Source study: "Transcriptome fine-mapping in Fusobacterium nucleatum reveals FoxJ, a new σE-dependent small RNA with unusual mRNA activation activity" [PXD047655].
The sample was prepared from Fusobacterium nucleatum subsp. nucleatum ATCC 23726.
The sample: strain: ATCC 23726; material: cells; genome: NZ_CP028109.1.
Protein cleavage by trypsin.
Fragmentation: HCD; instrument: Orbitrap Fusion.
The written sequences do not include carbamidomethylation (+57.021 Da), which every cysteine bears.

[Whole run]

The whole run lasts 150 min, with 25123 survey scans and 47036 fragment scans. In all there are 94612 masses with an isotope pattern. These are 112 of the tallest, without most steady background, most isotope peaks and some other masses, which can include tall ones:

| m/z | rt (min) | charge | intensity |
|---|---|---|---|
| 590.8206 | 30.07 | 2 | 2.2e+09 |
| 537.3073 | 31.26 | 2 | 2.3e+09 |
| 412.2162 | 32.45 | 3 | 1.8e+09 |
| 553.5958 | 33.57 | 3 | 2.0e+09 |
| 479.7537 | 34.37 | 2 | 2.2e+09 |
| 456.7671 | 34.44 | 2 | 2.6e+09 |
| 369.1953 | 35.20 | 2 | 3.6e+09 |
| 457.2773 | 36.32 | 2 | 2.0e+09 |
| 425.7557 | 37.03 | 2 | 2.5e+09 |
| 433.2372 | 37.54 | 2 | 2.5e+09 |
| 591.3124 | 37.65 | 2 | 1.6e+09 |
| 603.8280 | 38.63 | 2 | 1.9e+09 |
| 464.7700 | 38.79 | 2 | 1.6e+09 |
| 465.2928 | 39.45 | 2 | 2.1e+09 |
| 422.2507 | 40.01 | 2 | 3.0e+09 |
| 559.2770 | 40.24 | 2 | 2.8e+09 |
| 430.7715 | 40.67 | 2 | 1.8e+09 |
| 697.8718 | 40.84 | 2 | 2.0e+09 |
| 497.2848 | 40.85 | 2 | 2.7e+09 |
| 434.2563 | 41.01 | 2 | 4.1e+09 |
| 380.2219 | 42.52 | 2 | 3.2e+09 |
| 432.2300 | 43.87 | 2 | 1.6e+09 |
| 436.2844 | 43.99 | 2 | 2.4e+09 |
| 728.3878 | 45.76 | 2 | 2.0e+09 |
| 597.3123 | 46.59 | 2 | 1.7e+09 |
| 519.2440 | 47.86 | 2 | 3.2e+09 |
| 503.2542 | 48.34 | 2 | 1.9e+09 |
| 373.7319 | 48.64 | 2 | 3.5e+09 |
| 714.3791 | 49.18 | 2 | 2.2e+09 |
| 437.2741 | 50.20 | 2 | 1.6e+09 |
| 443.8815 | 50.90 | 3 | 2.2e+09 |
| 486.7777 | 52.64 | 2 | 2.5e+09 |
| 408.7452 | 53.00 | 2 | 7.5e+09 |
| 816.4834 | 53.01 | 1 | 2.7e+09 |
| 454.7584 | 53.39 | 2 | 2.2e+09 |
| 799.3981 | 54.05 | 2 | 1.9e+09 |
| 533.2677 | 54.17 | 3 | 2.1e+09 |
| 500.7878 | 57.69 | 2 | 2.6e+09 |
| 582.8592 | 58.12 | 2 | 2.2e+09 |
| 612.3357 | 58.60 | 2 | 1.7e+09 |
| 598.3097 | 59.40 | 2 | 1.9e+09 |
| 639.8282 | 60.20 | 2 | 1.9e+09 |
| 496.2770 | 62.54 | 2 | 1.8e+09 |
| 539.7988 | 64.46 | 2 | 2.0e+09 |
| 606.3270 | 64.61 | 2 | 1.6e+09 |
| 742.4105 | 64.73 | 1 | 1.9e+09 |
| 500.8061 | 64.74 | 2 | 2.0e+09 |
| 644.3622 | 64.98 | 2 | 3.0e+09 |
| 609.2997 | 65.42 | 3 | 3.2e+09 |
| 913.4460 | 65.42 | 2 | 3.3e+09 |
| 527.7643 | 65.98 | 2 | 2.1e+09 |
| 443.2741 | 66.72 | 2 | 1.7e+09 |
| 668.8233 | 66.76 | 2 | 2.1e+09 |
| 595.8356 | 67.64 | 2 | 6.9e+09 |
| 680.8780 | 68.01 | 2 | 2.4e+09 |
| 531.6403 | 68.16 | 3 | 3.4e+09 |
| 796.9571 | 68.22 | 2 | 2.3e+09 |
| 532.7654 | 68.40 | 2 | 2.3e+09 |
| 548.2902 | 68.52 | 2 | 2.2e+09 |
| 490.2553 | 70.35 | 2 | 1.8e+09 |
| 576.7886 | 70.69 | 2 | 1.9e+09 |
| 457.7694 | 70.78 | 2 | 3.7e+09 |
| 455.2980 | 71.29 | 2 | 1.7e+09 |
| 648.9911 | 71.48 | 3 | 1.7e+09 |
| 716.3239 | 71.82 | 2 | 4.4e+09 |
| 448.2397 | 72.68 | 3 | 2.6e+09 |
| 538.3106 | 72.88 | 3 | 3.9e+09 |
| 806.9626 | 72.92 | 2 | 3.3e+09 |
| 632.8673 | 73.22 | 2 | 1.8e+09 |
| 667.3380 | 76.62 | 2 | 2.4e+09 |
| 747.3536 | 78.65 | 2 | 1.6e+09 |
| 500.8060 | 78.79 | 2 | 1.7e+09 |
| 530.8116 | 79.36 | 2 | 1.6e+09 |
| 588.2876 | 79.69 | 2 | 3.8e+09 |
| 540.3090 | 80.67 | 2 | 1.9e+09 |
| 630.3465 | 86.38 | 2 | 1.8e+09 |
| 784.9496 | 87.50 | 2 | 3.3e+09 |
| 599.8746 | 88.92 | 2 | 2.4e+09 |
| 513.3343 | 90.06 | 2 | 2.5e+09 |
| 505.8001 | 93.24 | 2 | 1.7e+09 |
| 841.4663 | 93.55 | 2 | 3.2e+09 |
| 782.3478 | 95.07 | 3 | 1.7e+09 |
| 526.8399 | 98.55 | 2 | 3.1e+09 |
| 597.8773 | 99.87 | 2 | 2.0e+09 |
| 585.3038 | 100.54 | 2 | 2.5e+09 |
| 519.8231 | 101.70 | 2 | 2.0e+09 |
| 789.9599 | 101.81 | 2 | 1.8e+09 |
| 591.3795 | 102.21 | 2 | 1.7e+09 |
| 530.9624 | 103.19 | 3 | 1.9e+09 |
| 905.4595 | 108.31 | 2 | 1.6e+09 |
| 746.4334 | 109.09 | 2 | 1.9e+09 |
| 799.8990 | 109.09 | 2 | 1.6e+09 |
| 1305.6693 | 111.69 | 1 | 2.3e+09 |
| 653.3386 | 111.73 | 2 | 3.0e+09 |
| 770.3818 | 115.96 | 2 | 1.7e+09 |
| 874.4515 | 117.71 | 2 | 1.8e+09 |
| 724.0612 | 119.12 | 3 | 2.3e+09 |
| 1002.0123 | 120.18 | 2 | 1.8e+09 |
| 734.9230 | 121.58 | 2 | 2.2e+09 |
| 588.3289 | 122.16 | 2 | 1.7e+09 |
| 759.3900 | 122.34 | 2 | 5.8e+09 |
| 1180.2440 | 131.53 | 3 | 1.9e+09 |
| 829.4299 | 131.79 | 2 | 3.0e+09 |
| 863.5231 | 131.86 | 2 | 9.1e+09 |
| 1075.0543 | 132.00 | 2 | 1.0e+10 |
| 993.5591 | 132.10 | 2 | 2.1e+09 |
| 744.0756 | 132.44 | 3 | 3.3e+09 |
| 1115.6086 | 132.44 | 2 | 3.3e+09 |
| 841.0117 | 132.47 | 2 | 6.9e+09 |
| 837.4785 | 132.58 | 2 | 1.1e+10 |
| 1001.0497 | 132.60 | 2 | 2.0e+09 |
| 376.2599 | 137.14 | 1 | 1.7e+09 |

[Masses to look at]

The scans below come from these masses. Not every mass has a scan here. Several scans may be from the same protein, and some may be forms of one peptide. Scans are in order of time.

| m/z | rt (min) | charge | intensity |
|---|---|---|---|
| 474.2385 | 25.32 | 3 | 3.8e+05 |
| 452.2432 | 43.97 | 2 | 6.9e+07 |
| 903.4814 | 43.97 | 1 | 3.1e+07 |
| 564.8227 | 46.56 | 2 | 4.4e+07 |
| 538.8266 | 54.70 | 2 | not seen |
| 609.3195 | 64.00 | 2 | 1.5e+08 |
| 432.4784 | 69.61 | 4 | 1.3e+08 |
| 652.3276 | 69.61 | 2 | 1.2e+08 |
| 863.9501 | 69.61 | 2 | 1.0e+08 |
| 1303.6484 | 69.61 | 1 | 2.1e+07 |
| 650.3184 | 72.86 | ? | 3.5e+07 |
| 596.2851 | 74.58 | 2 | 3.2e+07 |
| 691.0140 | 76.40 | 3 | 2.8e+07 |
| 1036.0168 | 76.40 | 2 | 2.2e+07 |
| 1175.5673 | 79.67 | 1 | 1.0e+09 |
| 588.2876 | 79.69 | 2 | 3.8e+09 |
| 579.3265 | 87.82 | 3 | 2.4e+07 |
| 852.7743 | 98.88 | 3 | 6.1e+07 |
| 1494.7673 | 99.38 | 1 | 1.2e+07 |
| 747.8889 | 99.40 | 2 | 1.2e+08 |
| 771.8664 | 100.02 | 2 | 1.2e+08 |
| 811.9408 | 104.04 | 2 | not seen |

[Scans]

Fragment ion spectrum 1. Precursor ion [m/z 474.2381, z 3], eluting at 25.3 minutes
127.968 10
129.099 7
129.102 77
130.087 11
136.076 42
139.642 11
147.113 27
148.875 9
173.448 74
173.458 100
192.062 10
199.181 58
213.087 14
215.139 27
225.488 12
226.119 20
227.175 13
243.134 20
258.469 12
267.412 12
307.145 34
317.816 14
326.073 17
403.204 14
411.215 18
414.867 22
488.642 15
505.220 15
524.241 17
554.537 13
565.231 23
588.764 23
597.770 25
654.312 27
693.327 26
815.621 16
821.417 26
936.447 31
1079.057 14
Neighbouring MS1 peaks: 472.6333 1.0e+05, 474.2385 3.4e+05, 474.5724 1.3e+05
Proposed sequence: ILEEN(deam)KKEECK [secure, 99%]
Protein: Putative UDP-3-O-[3-hydroxymyristoyl] glucosamine N-acyltransferase (lpxD2, D5RFG9)
Peak annotations: 129.102 y1-H2O; 130.087 y1-NH3; 147.113 y1; 199.181 a2; 227.175 b2; 307.145 y2; 411.215 y6 2+; 524.241 y8-H2O 2+; 565.231 y4; 588.764 y9-H2O 2+; 597.770 y9 2+; 654.312 y10 2+; 693.327 y5; 821.417 y6; 936.447 y7

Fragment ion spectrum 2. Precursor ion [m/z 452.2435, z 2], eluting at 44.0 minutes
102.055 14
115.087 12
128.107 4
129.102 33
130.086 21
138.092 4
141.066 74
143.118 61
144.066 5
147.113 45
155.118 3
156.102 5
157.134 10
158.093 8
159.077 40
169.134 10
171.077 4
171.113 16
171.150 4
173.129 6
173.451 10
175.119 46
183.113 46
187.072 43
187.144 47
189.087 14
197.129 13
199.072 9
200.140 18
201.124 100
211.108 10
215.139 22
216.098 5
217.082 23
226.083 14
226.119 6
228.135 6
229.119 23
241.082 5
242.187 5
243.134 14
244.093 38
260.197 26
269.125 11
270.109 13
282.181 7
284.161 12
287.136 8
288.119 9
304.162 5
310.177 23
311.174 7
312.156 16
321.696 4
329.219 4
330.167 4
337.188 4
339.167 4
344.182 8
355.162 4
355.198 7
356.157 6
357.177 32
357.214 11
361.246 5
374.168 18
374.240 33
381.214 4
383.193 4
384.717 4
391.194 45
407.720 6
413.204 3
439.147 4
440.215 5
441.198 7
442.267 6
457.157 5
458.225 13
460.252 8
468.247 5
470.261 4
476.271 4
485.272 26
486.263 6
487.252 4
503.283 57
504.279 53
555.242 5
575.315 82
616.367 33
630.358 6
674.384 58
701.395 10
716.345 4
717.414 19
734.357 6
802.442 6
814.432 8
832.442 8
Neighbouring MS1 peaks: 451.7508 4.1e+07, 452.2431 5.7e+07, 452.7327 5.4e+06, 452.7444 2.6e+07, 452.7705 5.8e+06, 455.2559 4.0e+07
Proposed sequence: ADTLENIK [secure, 99%]
Protein: Putative UDP-3-O-[3-hydroxymyristoyl] glucosamine N-acyltransferase (lpxD2, D5RFG9)
Peak annotations: 102.055 immonium E; 129.102 y1-H2O; 130.086 y1-NH3; 147.113 y1; 159.077 a2; 187.072 b2; 242.187 y2-H2O; 260.197 y2; 270.109 b3-H2O; 288.119 b3; 312.156 DTL-H2O internal; 330.167 DTL internal; 339.167 LEN-H2O internal; 344.182 TLE internal; 357.177 LEN internal; 357.214 y3-NH3; 374.240 y3; 383.193 b4-H2O; 407.720 y7-H2O 2+; 458.225 TLEN internal; 470.261 LENI internal; 485.272 y4-H2O; 503.283 y4; 616.367 y5; 717.414 y6; 814.432 y7-H2O; 832.442 y7
Looks chimeric with: EVVAISER (2+), giving 175.119 y1; 229.119 b2; 304.162 y2; 391.194 y3; 504.279 y4; 575.315 y5; 674.384 y6

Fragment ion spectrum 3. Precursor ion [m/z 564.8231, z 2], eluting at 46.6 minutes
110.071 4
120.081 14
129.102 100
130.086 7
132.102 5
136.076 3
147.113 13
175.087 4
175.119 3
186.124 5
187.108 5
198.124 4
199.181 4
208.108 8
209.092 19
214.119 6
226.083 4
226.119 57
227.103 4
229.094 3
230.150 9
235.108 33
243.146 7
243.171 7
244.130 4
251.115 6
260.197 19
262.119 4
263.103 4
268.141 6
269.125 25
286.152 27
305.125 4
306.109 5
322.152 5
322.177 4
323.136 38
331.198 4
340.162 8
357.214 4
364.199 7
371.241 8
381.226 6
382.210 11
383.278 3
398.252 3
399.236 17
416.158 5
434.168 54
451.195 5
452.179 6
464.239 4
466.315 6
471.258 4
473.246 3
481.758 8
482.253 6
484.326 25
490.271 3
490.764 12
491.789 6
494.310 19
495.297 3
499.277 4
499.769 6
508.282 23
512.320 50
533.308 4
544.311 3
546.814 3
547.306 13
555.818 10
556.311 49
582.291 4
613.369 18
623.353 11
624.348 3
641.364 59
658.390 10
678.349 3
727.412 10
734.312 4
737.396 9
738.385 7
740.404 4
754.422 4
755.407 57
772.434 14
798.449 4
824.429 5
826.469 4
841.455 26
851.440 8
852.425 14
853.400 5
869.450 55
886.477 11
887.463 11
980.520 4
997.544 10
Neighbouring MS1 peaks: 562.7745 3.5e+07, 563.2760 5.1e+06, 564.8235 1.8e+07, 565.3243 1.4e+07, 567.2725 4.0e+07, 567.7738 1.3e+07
Proposed sequence: ERLLENNKI [secure, 99%]
Protein: Putative UDP-3-O-[3-hydroxymyristoyl] glucosamine N-acyltransferase (lpxD2, D5RFG9)
Peak annotations: 132.102 y1; 229.094 NN internal; 243.146 NK internal; 243.171 y2-NH3; 260.197 y2; 268.141 b2-H2O; 269.125 b2-NH3; 286.152 b2; 357.214 y3-NH3; 371.241 a3; 381.226 b3-H2O; 382.210 b3-NH3; 383.278 RLL internal; 399.236 b3; 471.258 y4-NH3; 484.326 a4; 490.271 b8-H2O 2+; 490.764 b8-NH3 2+; 491.789 y8-NH3 2+; 494.310 b4-H2O; 495.297 b4-NH3; 499.277 b8 2+; 512.320 b4; 555.818 precursor-H2O 2+; 556.311 precursor-NH3 2+; 613.369 a5; 623.353 b5-H2O; 641.364 b5; 727.412 a6; 737.396 b6-H2O; 738.385 b6-NH3; 755.407 b6; 826.469 y7-NH3; 841.455 a7; 851.440 b7-H2O; 852.425 b7-NH3; 869.450 b7; 980.520 b8-NH3; 997.544 b8

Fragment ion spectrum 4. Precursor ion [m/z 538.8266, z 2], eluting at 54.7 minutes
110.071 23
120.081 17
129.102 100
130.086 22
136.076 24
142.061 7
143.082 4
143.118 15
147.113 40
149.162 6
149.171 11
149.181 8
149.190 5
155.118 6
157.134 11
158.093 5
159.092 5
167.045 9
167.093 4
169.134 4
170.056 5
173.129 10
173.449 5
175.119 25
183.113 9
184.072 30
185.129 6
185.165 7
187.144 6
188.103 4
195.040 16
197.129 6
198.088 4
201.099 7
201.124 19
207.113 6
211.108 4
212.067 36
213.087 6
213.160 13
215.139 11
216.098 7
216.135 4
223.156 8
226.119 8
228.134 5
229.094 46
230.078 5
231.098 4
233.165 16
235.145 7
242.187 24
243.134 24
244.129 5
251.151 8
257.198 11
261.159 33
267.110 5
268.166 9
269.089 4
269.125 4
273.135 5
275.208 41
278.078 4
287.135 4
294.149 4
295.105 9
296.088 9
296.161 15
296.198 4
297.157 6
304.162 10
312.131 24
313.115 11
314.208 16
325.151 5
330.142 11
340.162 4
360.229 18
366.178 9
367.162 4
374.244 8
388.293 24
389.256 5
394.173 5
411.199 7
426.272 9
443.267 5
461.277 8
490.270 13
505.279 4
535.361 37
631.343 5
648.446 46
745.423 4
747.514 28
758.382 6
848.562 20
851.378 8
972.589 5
Proposed sequence: NNTVIFLKK [secure, 99%]
Protein: Putative UDP-3-O-[3-hydroxymyristoyl] glucosamine N-acyltransferase (lpxD2, D5RFG9)
Peak annotations: 120.081 immonium F; 129.102 y1-H2O; 130.086 y1-NH3; 147.113 y1; 201.099 a2; 212.067 b2-NH3; 229.094 b2; 257.198 y2-H2O; 275.208 y2; 296.198 TVI-H2O internal; 312.131 b3-H2O; 313.115 b3-NH3; 314.208 TVI internal; 330.142 b3; 360.229 VIF internal; 374.244 IFL internal; 388.293 y3; 389.256 FLK internal; 411.199 b4-H2O; 461.277 TVIF internal; 535.361 y4; 648.446 y5; 747.514 y6; 848.562 y7

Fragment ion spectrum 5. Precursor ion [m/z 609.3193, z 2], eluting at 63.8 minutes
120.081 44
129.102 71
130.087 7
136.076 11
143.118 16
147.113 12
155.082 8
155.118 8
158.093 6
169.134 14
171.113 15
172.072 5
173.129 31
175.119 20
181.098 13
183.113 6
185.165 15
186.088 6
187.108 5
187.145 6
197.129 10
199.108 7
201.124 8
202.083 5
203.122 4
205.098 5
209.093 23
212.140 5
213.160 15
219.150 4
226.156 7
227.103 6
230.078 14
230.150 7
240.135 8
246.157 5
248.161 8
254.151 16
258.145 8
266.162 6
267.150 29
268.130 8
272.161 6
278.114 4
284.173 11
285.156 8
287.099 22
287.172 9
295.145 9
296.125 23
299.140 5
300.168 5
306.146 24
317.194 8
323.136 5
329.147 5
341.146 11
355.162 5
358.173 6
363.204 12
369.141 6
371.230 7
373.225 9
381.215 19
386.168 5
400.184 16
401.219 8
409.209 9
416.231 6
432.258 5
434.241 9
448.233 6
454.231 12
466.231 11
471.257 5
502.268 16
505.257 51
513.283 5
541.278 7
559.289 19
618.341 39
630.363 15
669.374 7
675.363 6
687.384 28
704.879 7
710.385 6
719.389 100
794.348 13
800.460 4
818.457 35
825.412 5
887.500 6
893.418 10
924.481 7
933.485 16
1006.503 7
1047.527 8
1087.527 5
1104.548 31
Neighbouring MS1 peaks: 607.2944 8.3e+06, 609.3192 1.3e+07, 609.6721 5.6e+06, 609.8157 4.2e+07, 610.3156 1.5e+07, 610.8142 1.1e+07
Proposed sequence: IGNDVTLGMAAR [secure, 99%]
Protein: Putative UDP-3-O-[3-hydroxymyristoyl] glucosamine N-acyltransferase (lpxD2, D5RFG9)
Peak annotations: 143.118 a2; 158.093 y1-NH3; 171.113 b2; 175.119 y1; 246.157 y2; 254.151 TLG-H2O internal; 268.130 b3-NH3; 272.161 TLG internal; 285.156 b3; 287.099 GND internal; 300.168 y3-NH3; 317.194 y3; 329.147 NDV internal; 371.230 VTLG internal; 386.168 GNDV internal; 400.184 b4; 401.219 y8-NH3 2+; 448.233 y4; 505.257 y5; 618.341 y6; 719.389 y7; 818.457 y8; 933.485 y9; 1047.527 y10; 1087.527 y11-NH3; 1104.548 y11

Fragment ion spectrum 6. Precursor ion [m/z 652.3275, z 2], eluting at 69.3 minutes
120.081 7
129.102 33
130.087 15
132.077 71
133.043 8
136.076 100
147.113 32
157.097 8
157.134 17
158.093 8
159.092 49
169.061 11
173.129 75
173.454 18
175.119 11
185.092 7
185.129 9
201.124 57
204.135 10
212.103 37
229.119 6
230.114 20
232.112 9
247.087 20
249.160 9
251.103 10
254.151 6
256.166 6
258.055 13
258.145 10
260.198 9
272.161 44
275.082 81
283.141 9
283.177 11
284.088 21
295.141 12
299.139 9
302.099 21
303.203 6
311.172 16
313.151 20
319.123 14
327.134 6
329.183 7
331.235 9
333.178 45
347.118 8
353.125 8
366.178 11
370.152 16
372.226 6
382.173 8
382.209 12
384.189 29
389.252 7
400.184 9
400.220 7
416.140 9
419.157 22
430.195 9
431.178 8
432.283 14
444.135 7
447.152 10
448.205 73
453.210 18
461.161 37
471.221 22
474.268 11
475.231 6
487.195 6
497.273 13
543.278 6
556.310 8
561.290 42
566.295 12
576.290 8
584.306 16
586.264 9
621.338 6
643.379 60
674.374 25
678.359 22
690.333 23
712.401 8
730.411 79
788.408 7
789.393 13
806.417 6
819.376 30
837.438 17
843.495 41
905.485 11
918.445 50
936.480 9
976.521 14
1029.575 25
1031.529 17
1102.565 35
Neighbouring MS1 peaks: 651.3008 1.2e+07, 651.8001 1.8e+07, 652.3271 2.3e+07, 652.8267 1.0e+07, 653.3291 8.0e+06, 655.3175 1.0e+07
Proposed sequence: NCWISPNTAIK [secure, 99%]
Protein: Putative UDP-3-O-[3-hydroxymyristoyl] glucosamine N-acyltransferase (lpxD2, D5RFG9)
Peak annotations: 129.102 y1-H2O; 130.087 y1-NH3; 133.043 immonium C(cam); 147.113 y1; 159.092 immonium W; 247.087 a2; 258.055 b2-NH3; 260.198 y2; 275.082 b2; 295.141 PNT-H2O internal; 313.151 PNT internal; 331.235 y3; 384.189 PNTA internal; 400.184 SPNT internal; 400.220 NTAI internal; 432.283 y4; 444.135 b3-NH3; 461.161 b3; 497.273 PNTAI internal; 643.379 y6; 712.401 y7-H2O; 730.411 y7; 843.495 y8; 1029.575 y9

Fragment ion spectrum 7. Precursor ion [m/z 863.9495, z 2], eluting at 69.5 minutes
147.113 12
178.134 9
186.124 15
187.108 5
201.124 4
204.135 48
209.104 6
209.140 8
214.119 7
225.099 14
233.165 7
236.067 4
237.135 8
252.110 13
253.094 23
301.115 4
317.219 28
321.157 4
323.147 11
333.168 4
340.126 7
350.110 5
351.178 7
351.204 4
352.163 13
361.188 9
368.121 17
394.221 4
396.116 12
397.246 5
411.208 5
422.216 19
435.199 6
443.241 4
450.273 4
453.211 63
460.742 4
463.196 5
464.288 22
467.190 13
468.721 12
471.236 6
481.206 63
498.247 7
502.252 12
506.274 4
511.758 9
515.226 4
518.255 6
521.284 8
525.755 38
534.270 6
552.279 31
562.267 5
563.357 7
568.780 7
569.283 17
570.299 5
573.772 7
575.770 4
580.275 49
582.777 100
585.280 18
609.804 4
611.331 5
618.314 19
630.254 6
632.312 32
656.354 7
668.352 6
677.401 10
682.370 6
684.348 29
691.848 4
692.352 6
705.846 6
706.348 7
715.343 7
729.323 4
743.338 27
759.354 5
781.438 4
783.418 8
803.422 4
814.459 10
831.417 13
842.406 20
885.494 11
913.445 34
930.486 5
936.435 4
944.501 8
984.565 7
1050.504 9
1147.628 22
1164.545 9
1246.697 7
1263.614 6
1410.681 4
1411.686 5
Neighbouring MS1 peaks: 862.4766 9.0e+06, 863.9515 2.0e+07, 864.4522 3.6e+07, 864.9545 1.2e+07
Proposed sequence: IDDHVYVAHNVFIGK [secure, 99%]
Protein: Putative UDP-3-O-[3-hydroxymyristoyl] glucosamine N-acyltransferase (lpxD2, D5RFG9)
Peak annotations: 147.113 y1; 186.124 y2-H2O; 187.108 y2-NH3; 201.124 a2; 204.135 y2; 209.104 AH internal; 209.140 HV-CO internal; 214.119 NV internal; 225.099 DH-CO internal; 237.135 HV internal; 252.110 HN internal; 253.094 DH internal; 317.219 y3; 323.147 AHN internal; 351.178 HNV internal; 352.163 DHV internal; 361.188 NVF internal; 368.121 DDH internal; 422.216 VAHN internal; 453.211 a4; 463.196 b4-H2O; 464.288 y4; 467.190 DDHV internal; 471.236 YVAH internal; 481.206 b4; 498.247 HNVF internal; 515.226 DHVY internal; 525.755 b9 2+; 552.279 a5; 562.267 b5-H2O; 563.357 y5; 573.772 b10-H2O 2+; 580.275 b5; 582.777 b10 2+; 632.312 b11 2+; 677.401 y6; 705.846 b12 2+; 706.348 b12 2+ M+1; 715.343 a6; 743.338 b6; 814.459 y7; 842.406 b7; 885.494 y8; 913.445 b8; 984.565 y9; 1050.504 b9; 1147.628 y10; 1164.545 b10; 1246.697 y11; 1263.614 b11; 1410.681 b12; 1411.686 b12 M+1

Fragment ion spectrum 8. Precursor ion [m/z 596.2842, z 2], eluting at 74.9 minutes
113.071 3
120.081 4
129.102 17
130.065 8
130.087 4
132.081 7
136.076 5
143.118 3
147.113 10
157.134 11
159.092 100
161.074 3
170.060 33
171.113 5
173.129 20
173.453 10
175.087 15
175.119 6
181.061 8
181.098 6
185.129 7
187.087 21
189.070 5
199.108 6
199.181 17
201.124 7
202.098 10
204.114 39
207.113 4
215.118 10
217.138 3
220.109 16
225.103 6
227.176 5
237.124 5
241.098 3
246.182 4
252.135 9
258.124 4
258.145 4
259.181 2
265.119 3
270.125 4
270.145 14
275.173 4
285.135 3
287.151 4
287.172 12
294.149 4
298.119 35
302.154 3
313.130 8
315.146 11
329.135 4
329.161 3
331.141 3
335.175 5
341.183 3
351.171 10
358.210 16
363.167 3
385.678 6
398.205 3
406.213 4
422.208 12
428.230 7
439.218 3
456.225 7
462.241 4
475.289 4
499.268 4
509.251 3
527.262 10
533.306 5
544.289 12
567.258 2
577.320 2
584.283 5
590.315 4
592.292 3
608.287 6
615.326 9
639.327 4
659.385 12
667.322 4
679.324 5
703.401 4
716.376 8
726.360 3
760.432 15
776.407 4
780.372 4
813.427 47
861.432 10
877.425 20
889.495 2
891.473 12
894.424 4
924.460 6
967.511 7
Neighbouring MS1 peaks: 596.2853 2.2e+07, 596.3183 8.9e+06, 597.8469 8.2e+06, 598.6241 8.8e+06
Proposed sequence: WQPTAWAGM(ox)K [secure, 99%]
Protein: Major outer membrane protein (HMPREF0397_1003, D5RCR8)
Peak annotations: 129.102 y1-H2O; 130.087 y1-NH3; 147.113 y1; 159.092 immonium W; 252.135 PTA-H2O internal; 270.145 PTA internal; 287.151 a2; 287.172 y3-CH4SO; 294.149 y2; 298.119 b2-NH3; 315.146 b2; 329.161 AWA internal; 351.171 y3; 358.210 y4-CH4SO; 398.205 QPTA internal; 422.208 y4; 439.218 y8 2+; 456.225 PTAW internal; 527.262 PTAWA internal; 544.289 y5-CH4SO; 567.258 b5-NH3; 584.283 b5; 608.287 y5; 615.326 y6-CH4SO; 679.324 y6; 716.376 y7-CH4SO; 780.372 y7; 813.427 y8-CH4SO; 877.425 y8

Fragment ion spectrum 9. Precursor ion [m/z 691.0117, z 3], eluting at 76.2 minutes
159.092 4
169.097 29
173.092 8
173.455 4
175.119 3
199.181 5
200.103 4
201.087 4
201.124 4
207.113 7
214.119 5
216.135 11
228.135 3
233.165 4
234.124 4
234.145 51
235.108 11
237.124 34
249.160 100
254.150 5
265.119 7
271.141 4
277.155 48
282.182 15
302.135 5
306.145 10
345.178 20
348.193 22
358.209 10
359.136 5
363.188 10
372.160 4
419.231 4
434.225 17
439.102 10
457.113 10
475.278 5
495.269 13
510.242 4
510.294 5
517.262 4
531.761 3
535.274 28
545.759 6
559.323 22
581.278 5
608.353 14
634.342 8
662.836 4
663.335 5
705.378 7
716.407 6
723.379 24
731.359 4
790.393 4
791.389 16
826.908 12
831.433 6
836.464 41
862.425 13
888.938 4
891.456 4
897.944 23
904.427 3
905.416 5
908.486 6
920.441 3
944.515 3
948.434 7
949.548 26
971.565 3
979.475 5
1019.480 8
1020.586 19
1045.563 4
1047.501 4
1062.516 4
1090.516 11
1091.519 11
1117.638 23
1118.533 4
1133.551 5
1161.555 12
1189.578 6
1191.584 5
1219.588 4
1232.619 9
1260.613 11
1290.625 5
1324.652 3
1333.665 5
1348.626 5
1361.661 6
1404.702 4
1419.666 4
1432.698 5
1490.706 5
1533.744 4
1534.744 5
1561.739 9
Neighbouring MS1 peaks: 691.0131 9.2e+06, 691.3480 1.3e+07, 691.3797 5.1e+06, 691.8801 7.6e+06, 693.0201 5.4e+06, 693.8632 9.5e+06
Proposed sequence: LYAAAGAEYRNWAVTAESK [secure, 99%]
Protein: Major outer membrane protein (HMPREF0397_1003, D5RCR8)
Peak annotations: 159.092 immonium W; 173.092 y3-H2O 2+; 200.103 AAG internal; 201.087 AE internal; 201.124 VT internal; 207.113 YA-CO internal; 214.119 AAA internal; 216.135 y2-H2O; 234.145 y2; 235.108 YA internal; 249.160 a2; 271.141 AAAG internal; 277.155 b2; 302.135 TAE internal; 306.145 YAA internal; 345.178 y3-H2O; 348.193 b3; 363.188 y3; 419.231 b4; 434.225 y4; 517.262 y5-H2O; 535.274 y5; 634.342 y6; 662.836 y11 2+; 663.335 y11 2+ M+1; 705.378 y7; 791.389 y14 2+; 826.908 y15 2+; 862.425 y16 2+; 888.938 y17-H2O 2+; 891.456 y8; 897.944 y17 2+; 979.475 y18 2+
Looks chimeric with: TYPAILDIHGGPK (2+), giving 265.119 b2; 358.209 y4; 495.269 y5; 608.353 y6; 723.379 y7; 836.464 y8; 949.548 y9; 1020.586 y10; 1117.638 y11

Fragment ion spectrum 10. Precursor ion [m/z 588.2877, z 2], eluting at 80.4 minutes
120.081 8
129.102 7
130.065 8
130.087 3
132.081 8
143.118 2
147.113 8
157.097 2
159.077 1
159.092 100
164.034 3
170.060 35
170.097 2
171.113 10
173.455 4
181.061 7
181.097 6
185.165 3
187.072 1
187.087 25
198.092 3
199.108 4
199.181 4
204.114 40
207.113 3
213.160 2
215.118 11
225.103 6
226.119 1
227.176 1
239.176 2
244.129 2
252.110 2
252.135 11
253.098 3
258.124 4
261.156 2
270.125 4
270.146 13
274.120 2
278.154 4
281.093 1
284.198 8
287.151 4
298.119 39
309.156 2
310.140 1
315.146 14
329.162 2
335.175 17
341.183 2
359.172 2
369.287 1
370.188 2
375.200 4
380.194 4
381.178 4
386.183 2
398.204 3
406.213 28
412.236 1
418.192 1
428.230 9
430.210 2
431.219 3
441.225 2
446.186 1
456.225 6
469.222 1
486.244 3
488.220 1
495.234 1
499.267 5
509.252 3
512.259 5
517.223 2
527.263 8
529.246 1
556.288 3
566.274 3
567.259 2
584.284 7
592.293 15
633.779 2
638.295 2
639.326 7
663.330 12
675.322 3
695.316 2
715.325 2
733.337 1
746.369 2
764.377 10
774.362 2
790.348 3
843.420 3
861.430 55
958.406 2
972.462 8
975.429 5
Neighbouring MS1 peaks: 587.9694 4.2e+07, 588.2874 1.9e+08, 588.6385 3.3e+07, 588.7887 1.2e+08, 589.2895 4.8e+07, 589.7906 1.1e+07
Against scan 8, the neutral mass is about 15.99 Da lighter. Shared peaks include that scan's b2, b5 and y1. Shifted by that mass: that scan's y2 to 278.154, y3 to 335.175, y4 to 406.213, y5 to 592.293, y6 to 663.330.
Proposed sequence: WQPTAWAGMK [secure, 99%]
Protein: Major outer membrane protein (HMPREF0397_1003, D5RCR8)
Peak annotations: 129.102 y1-H2O; 130.087 y1-NH3; 147.113 y1; 159.092 immonium W; 171.113 PT-CO internal; 181.097 PT-H2O internal; 199.108 PT internal; 226.119 QP internal; 252.135 PTA-H2O internal; 258.124 AW internal; 270.146 PTA internal; 278.154 y2; 287.151 a2; 298.119 b2-NH3; 315.146 b2; 329.162 AWA internal; 335.175 y3; 359.172 TAW internal; 386.183 AWAG internal; 398.204 QPTA internal; 406.213 y4; 430.210 TAWA internal; 431.219 y8 2+; 446.186 WAGM internal; 456.225 PTAW internal; 486.244 y9-H2O 2+; 495.234 b4-H2O; 527.263 PTAWA internal; 556.288 a5; 566.274 b5-H2O; 567.259 b5-NH3; 584.284 b5; 592.293 y5; 663.330 y6; 746.369 y7-H2O; 764.377 y7; 843.420 y8-H2O; 861.430 y8; 972.462 y9-NH3

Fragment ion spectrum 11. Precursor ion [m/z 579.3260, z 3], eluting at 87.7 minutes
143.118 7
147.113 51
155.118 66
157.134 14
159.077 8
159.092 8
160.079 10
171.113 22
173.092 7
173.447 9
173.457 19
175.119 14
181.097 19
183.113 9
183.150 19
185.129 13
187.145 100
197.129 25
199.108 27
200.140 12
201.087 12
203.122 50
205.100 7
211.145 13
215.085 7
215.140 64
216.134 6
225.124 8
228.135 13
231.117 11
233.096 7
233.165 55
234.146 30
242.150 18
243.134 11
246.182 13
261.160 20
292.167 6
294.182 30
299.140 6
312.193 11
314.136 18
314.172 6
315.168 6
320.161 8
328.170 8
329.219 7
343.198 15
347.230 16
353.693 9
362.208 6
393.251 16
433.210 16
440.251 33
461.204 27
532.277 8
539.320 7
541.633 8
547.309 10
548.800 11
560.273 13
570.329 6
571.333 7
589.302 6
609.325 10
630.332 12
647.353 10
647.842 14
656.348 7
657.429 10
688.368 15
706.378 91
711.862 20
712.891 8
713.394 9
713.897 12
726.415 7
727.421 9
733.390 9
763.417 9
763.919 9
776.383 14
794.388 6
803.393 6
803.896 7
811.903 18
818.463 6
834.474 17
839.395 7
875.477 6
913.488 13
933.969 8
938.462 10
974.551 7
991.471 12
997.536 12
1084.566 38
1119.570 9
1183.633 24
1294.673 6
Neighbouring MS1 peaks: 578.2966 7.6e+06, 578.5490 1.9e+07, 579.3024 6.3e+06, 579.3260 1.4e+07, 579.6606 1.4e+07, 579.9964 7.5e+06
Proposed sequence: LPTLQVSYKPTDFVK [secure, 99%]
Protein: Major outer membrane protein (HMPREF0397_1003, D5RCR8)
Peak annotations: 147.113 y1; 183.150 a2; 197.129 y3 2+; 211.145 b2; 246.182 y2; 294.182 b3-H2O; 312.193 b3; 314.136 PTD internal; 315.168 QVS internal; 343.198 TLQ internal; 353.693 y6 2+; 393.251 y3; 440.251 PTLQ internal; 461.204 PTDF internal; 539.320 PTLQV internal; 541.633 y14 3+; 560.273 PTDFV internal; 609.325 y5; 647.353 y11-H2O 2+; 647.842 y11-NH3 2+; 656.348 y11 2+; 688.368 y6-H2O; 706.378 y6; 712.891 y12 2+; 713.394 y12 2+ M+1; 713.897 y12 2+ M+2; 763.417 y13 2+; 763.919 y13 2+ M+1; 834.474 y7; 997.536 y8; 1084.566 y9; 1183.633 y10; 1294.673 y11-NH3

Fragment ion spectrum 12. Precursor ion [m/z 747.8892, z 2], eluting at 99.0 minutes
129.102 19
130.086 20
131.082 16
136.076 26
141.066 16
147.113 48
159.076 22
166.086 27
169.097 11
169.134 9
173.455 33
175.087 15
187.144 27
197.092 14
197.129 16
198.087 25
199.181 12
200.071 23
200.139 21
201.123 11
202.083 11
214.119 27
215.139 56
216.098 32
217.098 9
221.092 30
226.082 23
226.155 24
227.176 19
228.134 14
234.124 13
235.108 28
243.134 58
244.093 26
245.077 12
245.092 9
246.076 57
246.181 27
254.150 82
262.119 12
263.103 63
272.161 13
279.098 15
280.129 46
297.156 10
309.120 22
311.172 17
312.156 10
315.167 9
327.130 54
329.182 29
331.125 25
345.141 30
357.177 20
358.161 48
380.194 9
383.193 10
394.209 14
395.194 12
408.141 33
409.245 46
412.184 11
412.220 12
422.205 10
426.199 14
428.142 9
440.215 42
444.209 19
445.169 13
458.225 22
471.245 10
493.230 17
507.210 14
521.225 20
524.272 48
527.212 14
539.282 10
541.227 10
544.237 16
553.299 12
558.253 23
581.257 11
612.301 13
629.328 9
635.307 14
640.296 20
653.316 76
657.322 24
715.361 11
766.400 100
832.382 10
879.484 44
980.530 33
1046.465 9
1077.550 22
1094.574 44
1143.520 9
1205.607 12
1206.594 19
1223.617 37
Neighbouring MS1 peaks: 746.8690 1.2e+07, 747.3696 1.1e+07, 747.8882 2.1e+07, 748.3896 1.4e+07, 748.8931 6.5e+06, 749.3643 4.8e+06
Proposed sequence: GTIENTIIEDYVK [secure, 99%]
Protein: Putative UDP-3-O-[3-hydroxymyristoyl] glucosamine N-acyltransferase (lpxD2, D5RFG9)
Peak annotations: 129.102 y1-H2O; 130.086 y1-NH3; 131.082 a2; 136.076 immonium Y; 141.066 b2-H2O; 147.113 y1; 159.076 b2; 246.181 y2; 254.150 b3-H2O; 272.161 b3; 311.172 NTI-H2O internal; 327.130 ENT-H2O internal; 329.182 NTI internal; 345.141 ENT internal; 357.177 IEN internal; 358.161 IED internal; 383.193 b4-H2O; 408.141 EDY internal; 409.245 y3; 458.225 TIEN internal; 471.245 IIED internal; 507.210 EDYV internal; 521.225 IEDY internal; 524.272 y4; 539.282 y9-NH3 2+; 635.307 y5-H2O; 653.316 y5; 766.400 y6; 879.484 y7; 980.530 y8; 1077.550 y9-NH3; 1094.574 y9; 1205.607 y10-H2O; 1206.594 y10-NH3; 1223.617 y10

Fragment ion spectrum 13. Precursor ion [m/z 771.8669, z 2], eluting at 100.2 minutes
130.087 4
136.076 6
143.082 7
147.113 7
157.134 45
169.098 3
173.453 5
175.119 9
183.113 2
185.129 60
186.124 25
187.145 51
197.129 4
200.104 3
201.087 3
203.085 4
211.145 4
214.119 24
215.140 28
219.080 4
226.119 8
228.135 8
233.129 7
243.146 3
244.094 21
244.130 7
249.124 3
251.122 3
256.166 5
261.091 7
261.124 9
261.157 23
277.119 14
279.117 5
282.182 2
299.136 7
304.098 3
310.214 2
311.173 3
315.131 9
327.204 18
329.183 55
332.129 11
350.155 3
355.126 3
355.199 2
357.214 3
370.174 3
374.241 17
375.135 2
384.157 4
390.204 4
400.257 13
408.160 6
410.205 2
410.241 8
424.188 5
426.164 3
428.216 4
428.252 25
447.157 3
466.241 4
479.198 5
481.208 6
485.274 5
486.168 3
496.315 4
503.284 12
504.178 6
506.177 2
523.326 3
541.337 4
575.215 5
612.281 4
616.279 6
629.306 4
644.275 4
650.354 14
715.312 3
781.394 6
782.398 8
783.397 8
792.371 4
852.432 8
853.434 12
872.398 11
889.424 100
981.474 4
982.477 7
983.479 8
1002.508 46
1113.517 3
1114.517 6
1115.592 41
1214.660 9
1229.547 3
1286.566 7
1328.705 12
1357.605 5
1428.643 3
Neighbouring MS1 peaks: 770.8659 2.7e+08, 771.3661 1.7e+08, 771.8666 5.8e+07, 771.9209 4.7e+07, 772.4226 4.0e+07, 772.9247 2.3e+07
Proposed sequence: no peptide assigned
A peptide near this m/z would explain some peaks: TINVIIPYYGYAR (2+), giving 175.119 y1; 215.140 b2; 329.183 b3; 428.252 b4; 466.241 y4; 541.337 b5; 629.306 y5; 792.371 y6; 889.424 y7; 1002.508 y8; 1115.592 y9; 1214.660 y10; 1328.705 y11

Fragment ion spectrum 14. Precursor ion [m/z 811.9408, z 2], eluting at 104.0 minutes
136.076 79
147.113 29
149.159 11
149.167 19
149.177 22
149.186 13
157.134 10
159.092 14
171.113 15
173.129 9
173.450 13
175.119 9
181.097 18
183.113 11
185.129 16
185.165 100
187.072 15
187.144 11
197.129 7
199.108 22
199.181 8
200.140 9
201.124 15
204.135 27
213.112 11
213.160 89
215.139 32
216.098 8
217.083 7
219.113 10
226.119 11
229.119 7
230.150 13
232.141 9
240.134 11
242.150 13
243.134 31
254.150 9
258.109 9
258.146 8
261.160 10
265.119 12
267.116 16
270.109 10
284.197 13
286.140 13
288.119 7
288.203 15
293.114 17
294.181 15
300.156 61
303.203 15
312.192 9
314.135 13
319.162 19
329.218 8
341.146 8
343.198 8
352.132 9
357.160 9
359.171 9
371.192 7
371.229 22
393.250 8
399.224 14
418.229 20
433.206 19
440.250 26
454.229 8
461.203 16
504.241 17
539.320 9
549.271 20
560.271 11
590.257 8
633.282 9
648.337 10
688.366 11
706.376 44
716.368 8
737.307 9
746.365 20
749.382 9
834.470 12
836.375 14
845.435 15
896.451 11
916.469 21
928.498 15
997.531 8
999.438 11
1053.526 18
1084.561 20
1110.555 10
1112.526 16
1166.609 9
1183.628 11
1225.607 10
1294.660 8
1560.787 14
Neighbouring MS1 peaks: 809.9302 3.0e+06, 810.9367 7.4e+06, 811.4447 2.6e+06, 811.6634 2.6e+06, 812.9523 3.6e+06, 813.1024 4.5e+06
Relative to scan 11, the neutral mass is about 113.09 Da lighter. Shared peaks include scan 11's y1, y3, y6, y7, y8, y9 and y10. Shifted by that mass: that scan's b3 to 199.108 (b2 here).
Proposed sequence: PTLQVSYKPTDFVK [secure, 99%]
Protein: Major outer membrane protein (HMPREF0397_1003, D5RCR8)
Peak annotations: 136.076 immonium Y; 147.113 y1; 171.113 a2; 181.097 b2-H2O; 199.108 b2; 284.197 a3; 294.181 b3-H2O; 312.192 b3; 314.135 PTD internal; 343.198 TLQ internal; 393.250 y3; 440.250 b4; 461.203 PTDF internal; 539.320 b5; 560.271 PTDFV internal; 688.366 y6-H2O; 706.376 y6; 834.470 y7; 997.531 y8; 1084.561 y9; 1166.609 y10-NH3; 1183.628 y10; 1294.660 y11-NH3

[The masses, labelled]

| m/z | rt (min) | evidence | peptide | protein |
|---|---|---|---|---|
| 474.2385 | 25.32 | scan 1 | ILEEN(deam)KKEECK | lpxD2 |
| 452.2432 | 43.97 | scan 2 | ADTLENIK | lpxD2 |
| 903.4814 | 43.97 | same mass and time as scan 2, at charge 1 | ADTLENIK | lpxD2 |
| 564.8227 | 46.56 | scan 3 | ERLLENNKI | lpxD2 |
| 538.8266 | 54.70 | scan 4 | NNTVIFLKK | lpxD2 |
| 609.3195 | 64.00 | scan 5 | IGNDVTLGMAAR | lpxD2 |
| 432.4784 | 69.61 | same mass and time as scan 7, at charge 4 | IDDHVYVAHNVFIGK | lpxD2 |
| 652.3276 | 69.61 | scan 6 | NCWISPNTAIK | lpxD2 |
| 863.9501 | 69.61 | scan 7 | IDDHVYVAHNVFIGK | lpxD2 |
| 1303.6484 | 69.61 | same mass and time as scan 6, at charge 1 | NCWISPNTAIK | lpxD2 |
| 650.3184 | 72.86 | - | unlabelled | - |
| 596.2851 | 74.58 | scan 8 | WQPTAWAGM(ox)K | Major outer membrane protein (D5RCR8) |
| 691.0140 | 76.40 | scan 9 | LYAAAGAEYRNWAVTAESK | Major outer membrane protein (D5RCR8) |
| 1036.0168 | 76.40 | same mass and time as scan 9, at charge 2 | LYAAAGAEYRNWAVTAESK | Major outer membrane protein (D5RCR8) |
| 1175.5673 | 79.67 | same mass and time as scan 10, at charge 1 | WQPTAWAGMK | Major outer membrane protein (D5RCR8) |
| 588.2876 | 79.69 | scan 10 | WQPTAWAGMK | Major outer membrane protein (D5RCR8) |
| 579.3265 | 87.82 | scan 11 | LPTLQVSYKPTDFVK | Major outer membrane protein (D5RCR8) |
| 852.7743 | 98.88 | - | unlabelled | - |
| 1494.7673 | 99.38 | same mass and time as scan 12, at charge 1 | GTIENTIIEDYVK | lpxD2 |
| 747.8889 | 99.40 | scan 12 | GTIENTIIEDYVK | lpxD2 |
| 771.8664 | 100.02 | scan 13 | unlabelled | - |
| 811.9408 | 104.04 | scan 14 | PTLQVSYKPTDFVK | Major outer membrane protein (D5RCR8) |

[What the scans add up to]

- Scans 1, 2, 3, 4, 5, 6, 7 and 12: 8 peptides of Putative UDP-3-O-[3-hydroxymyristoyl] glucosamine N-acyltransferase (lpxD2, D5RFG9). These scans cover residues 34-42, 93-103, 207-234, 253-263, 268-279, 295-302 and 309-317 of its 317 residues.
- Scans 8, 9, 10, 11 and 14: 4 peptides of Major outer membrane protein (HMPREF0397_1003, D5RCR8). These scans cover residues 317-350 and 356-365 of its 368 residues.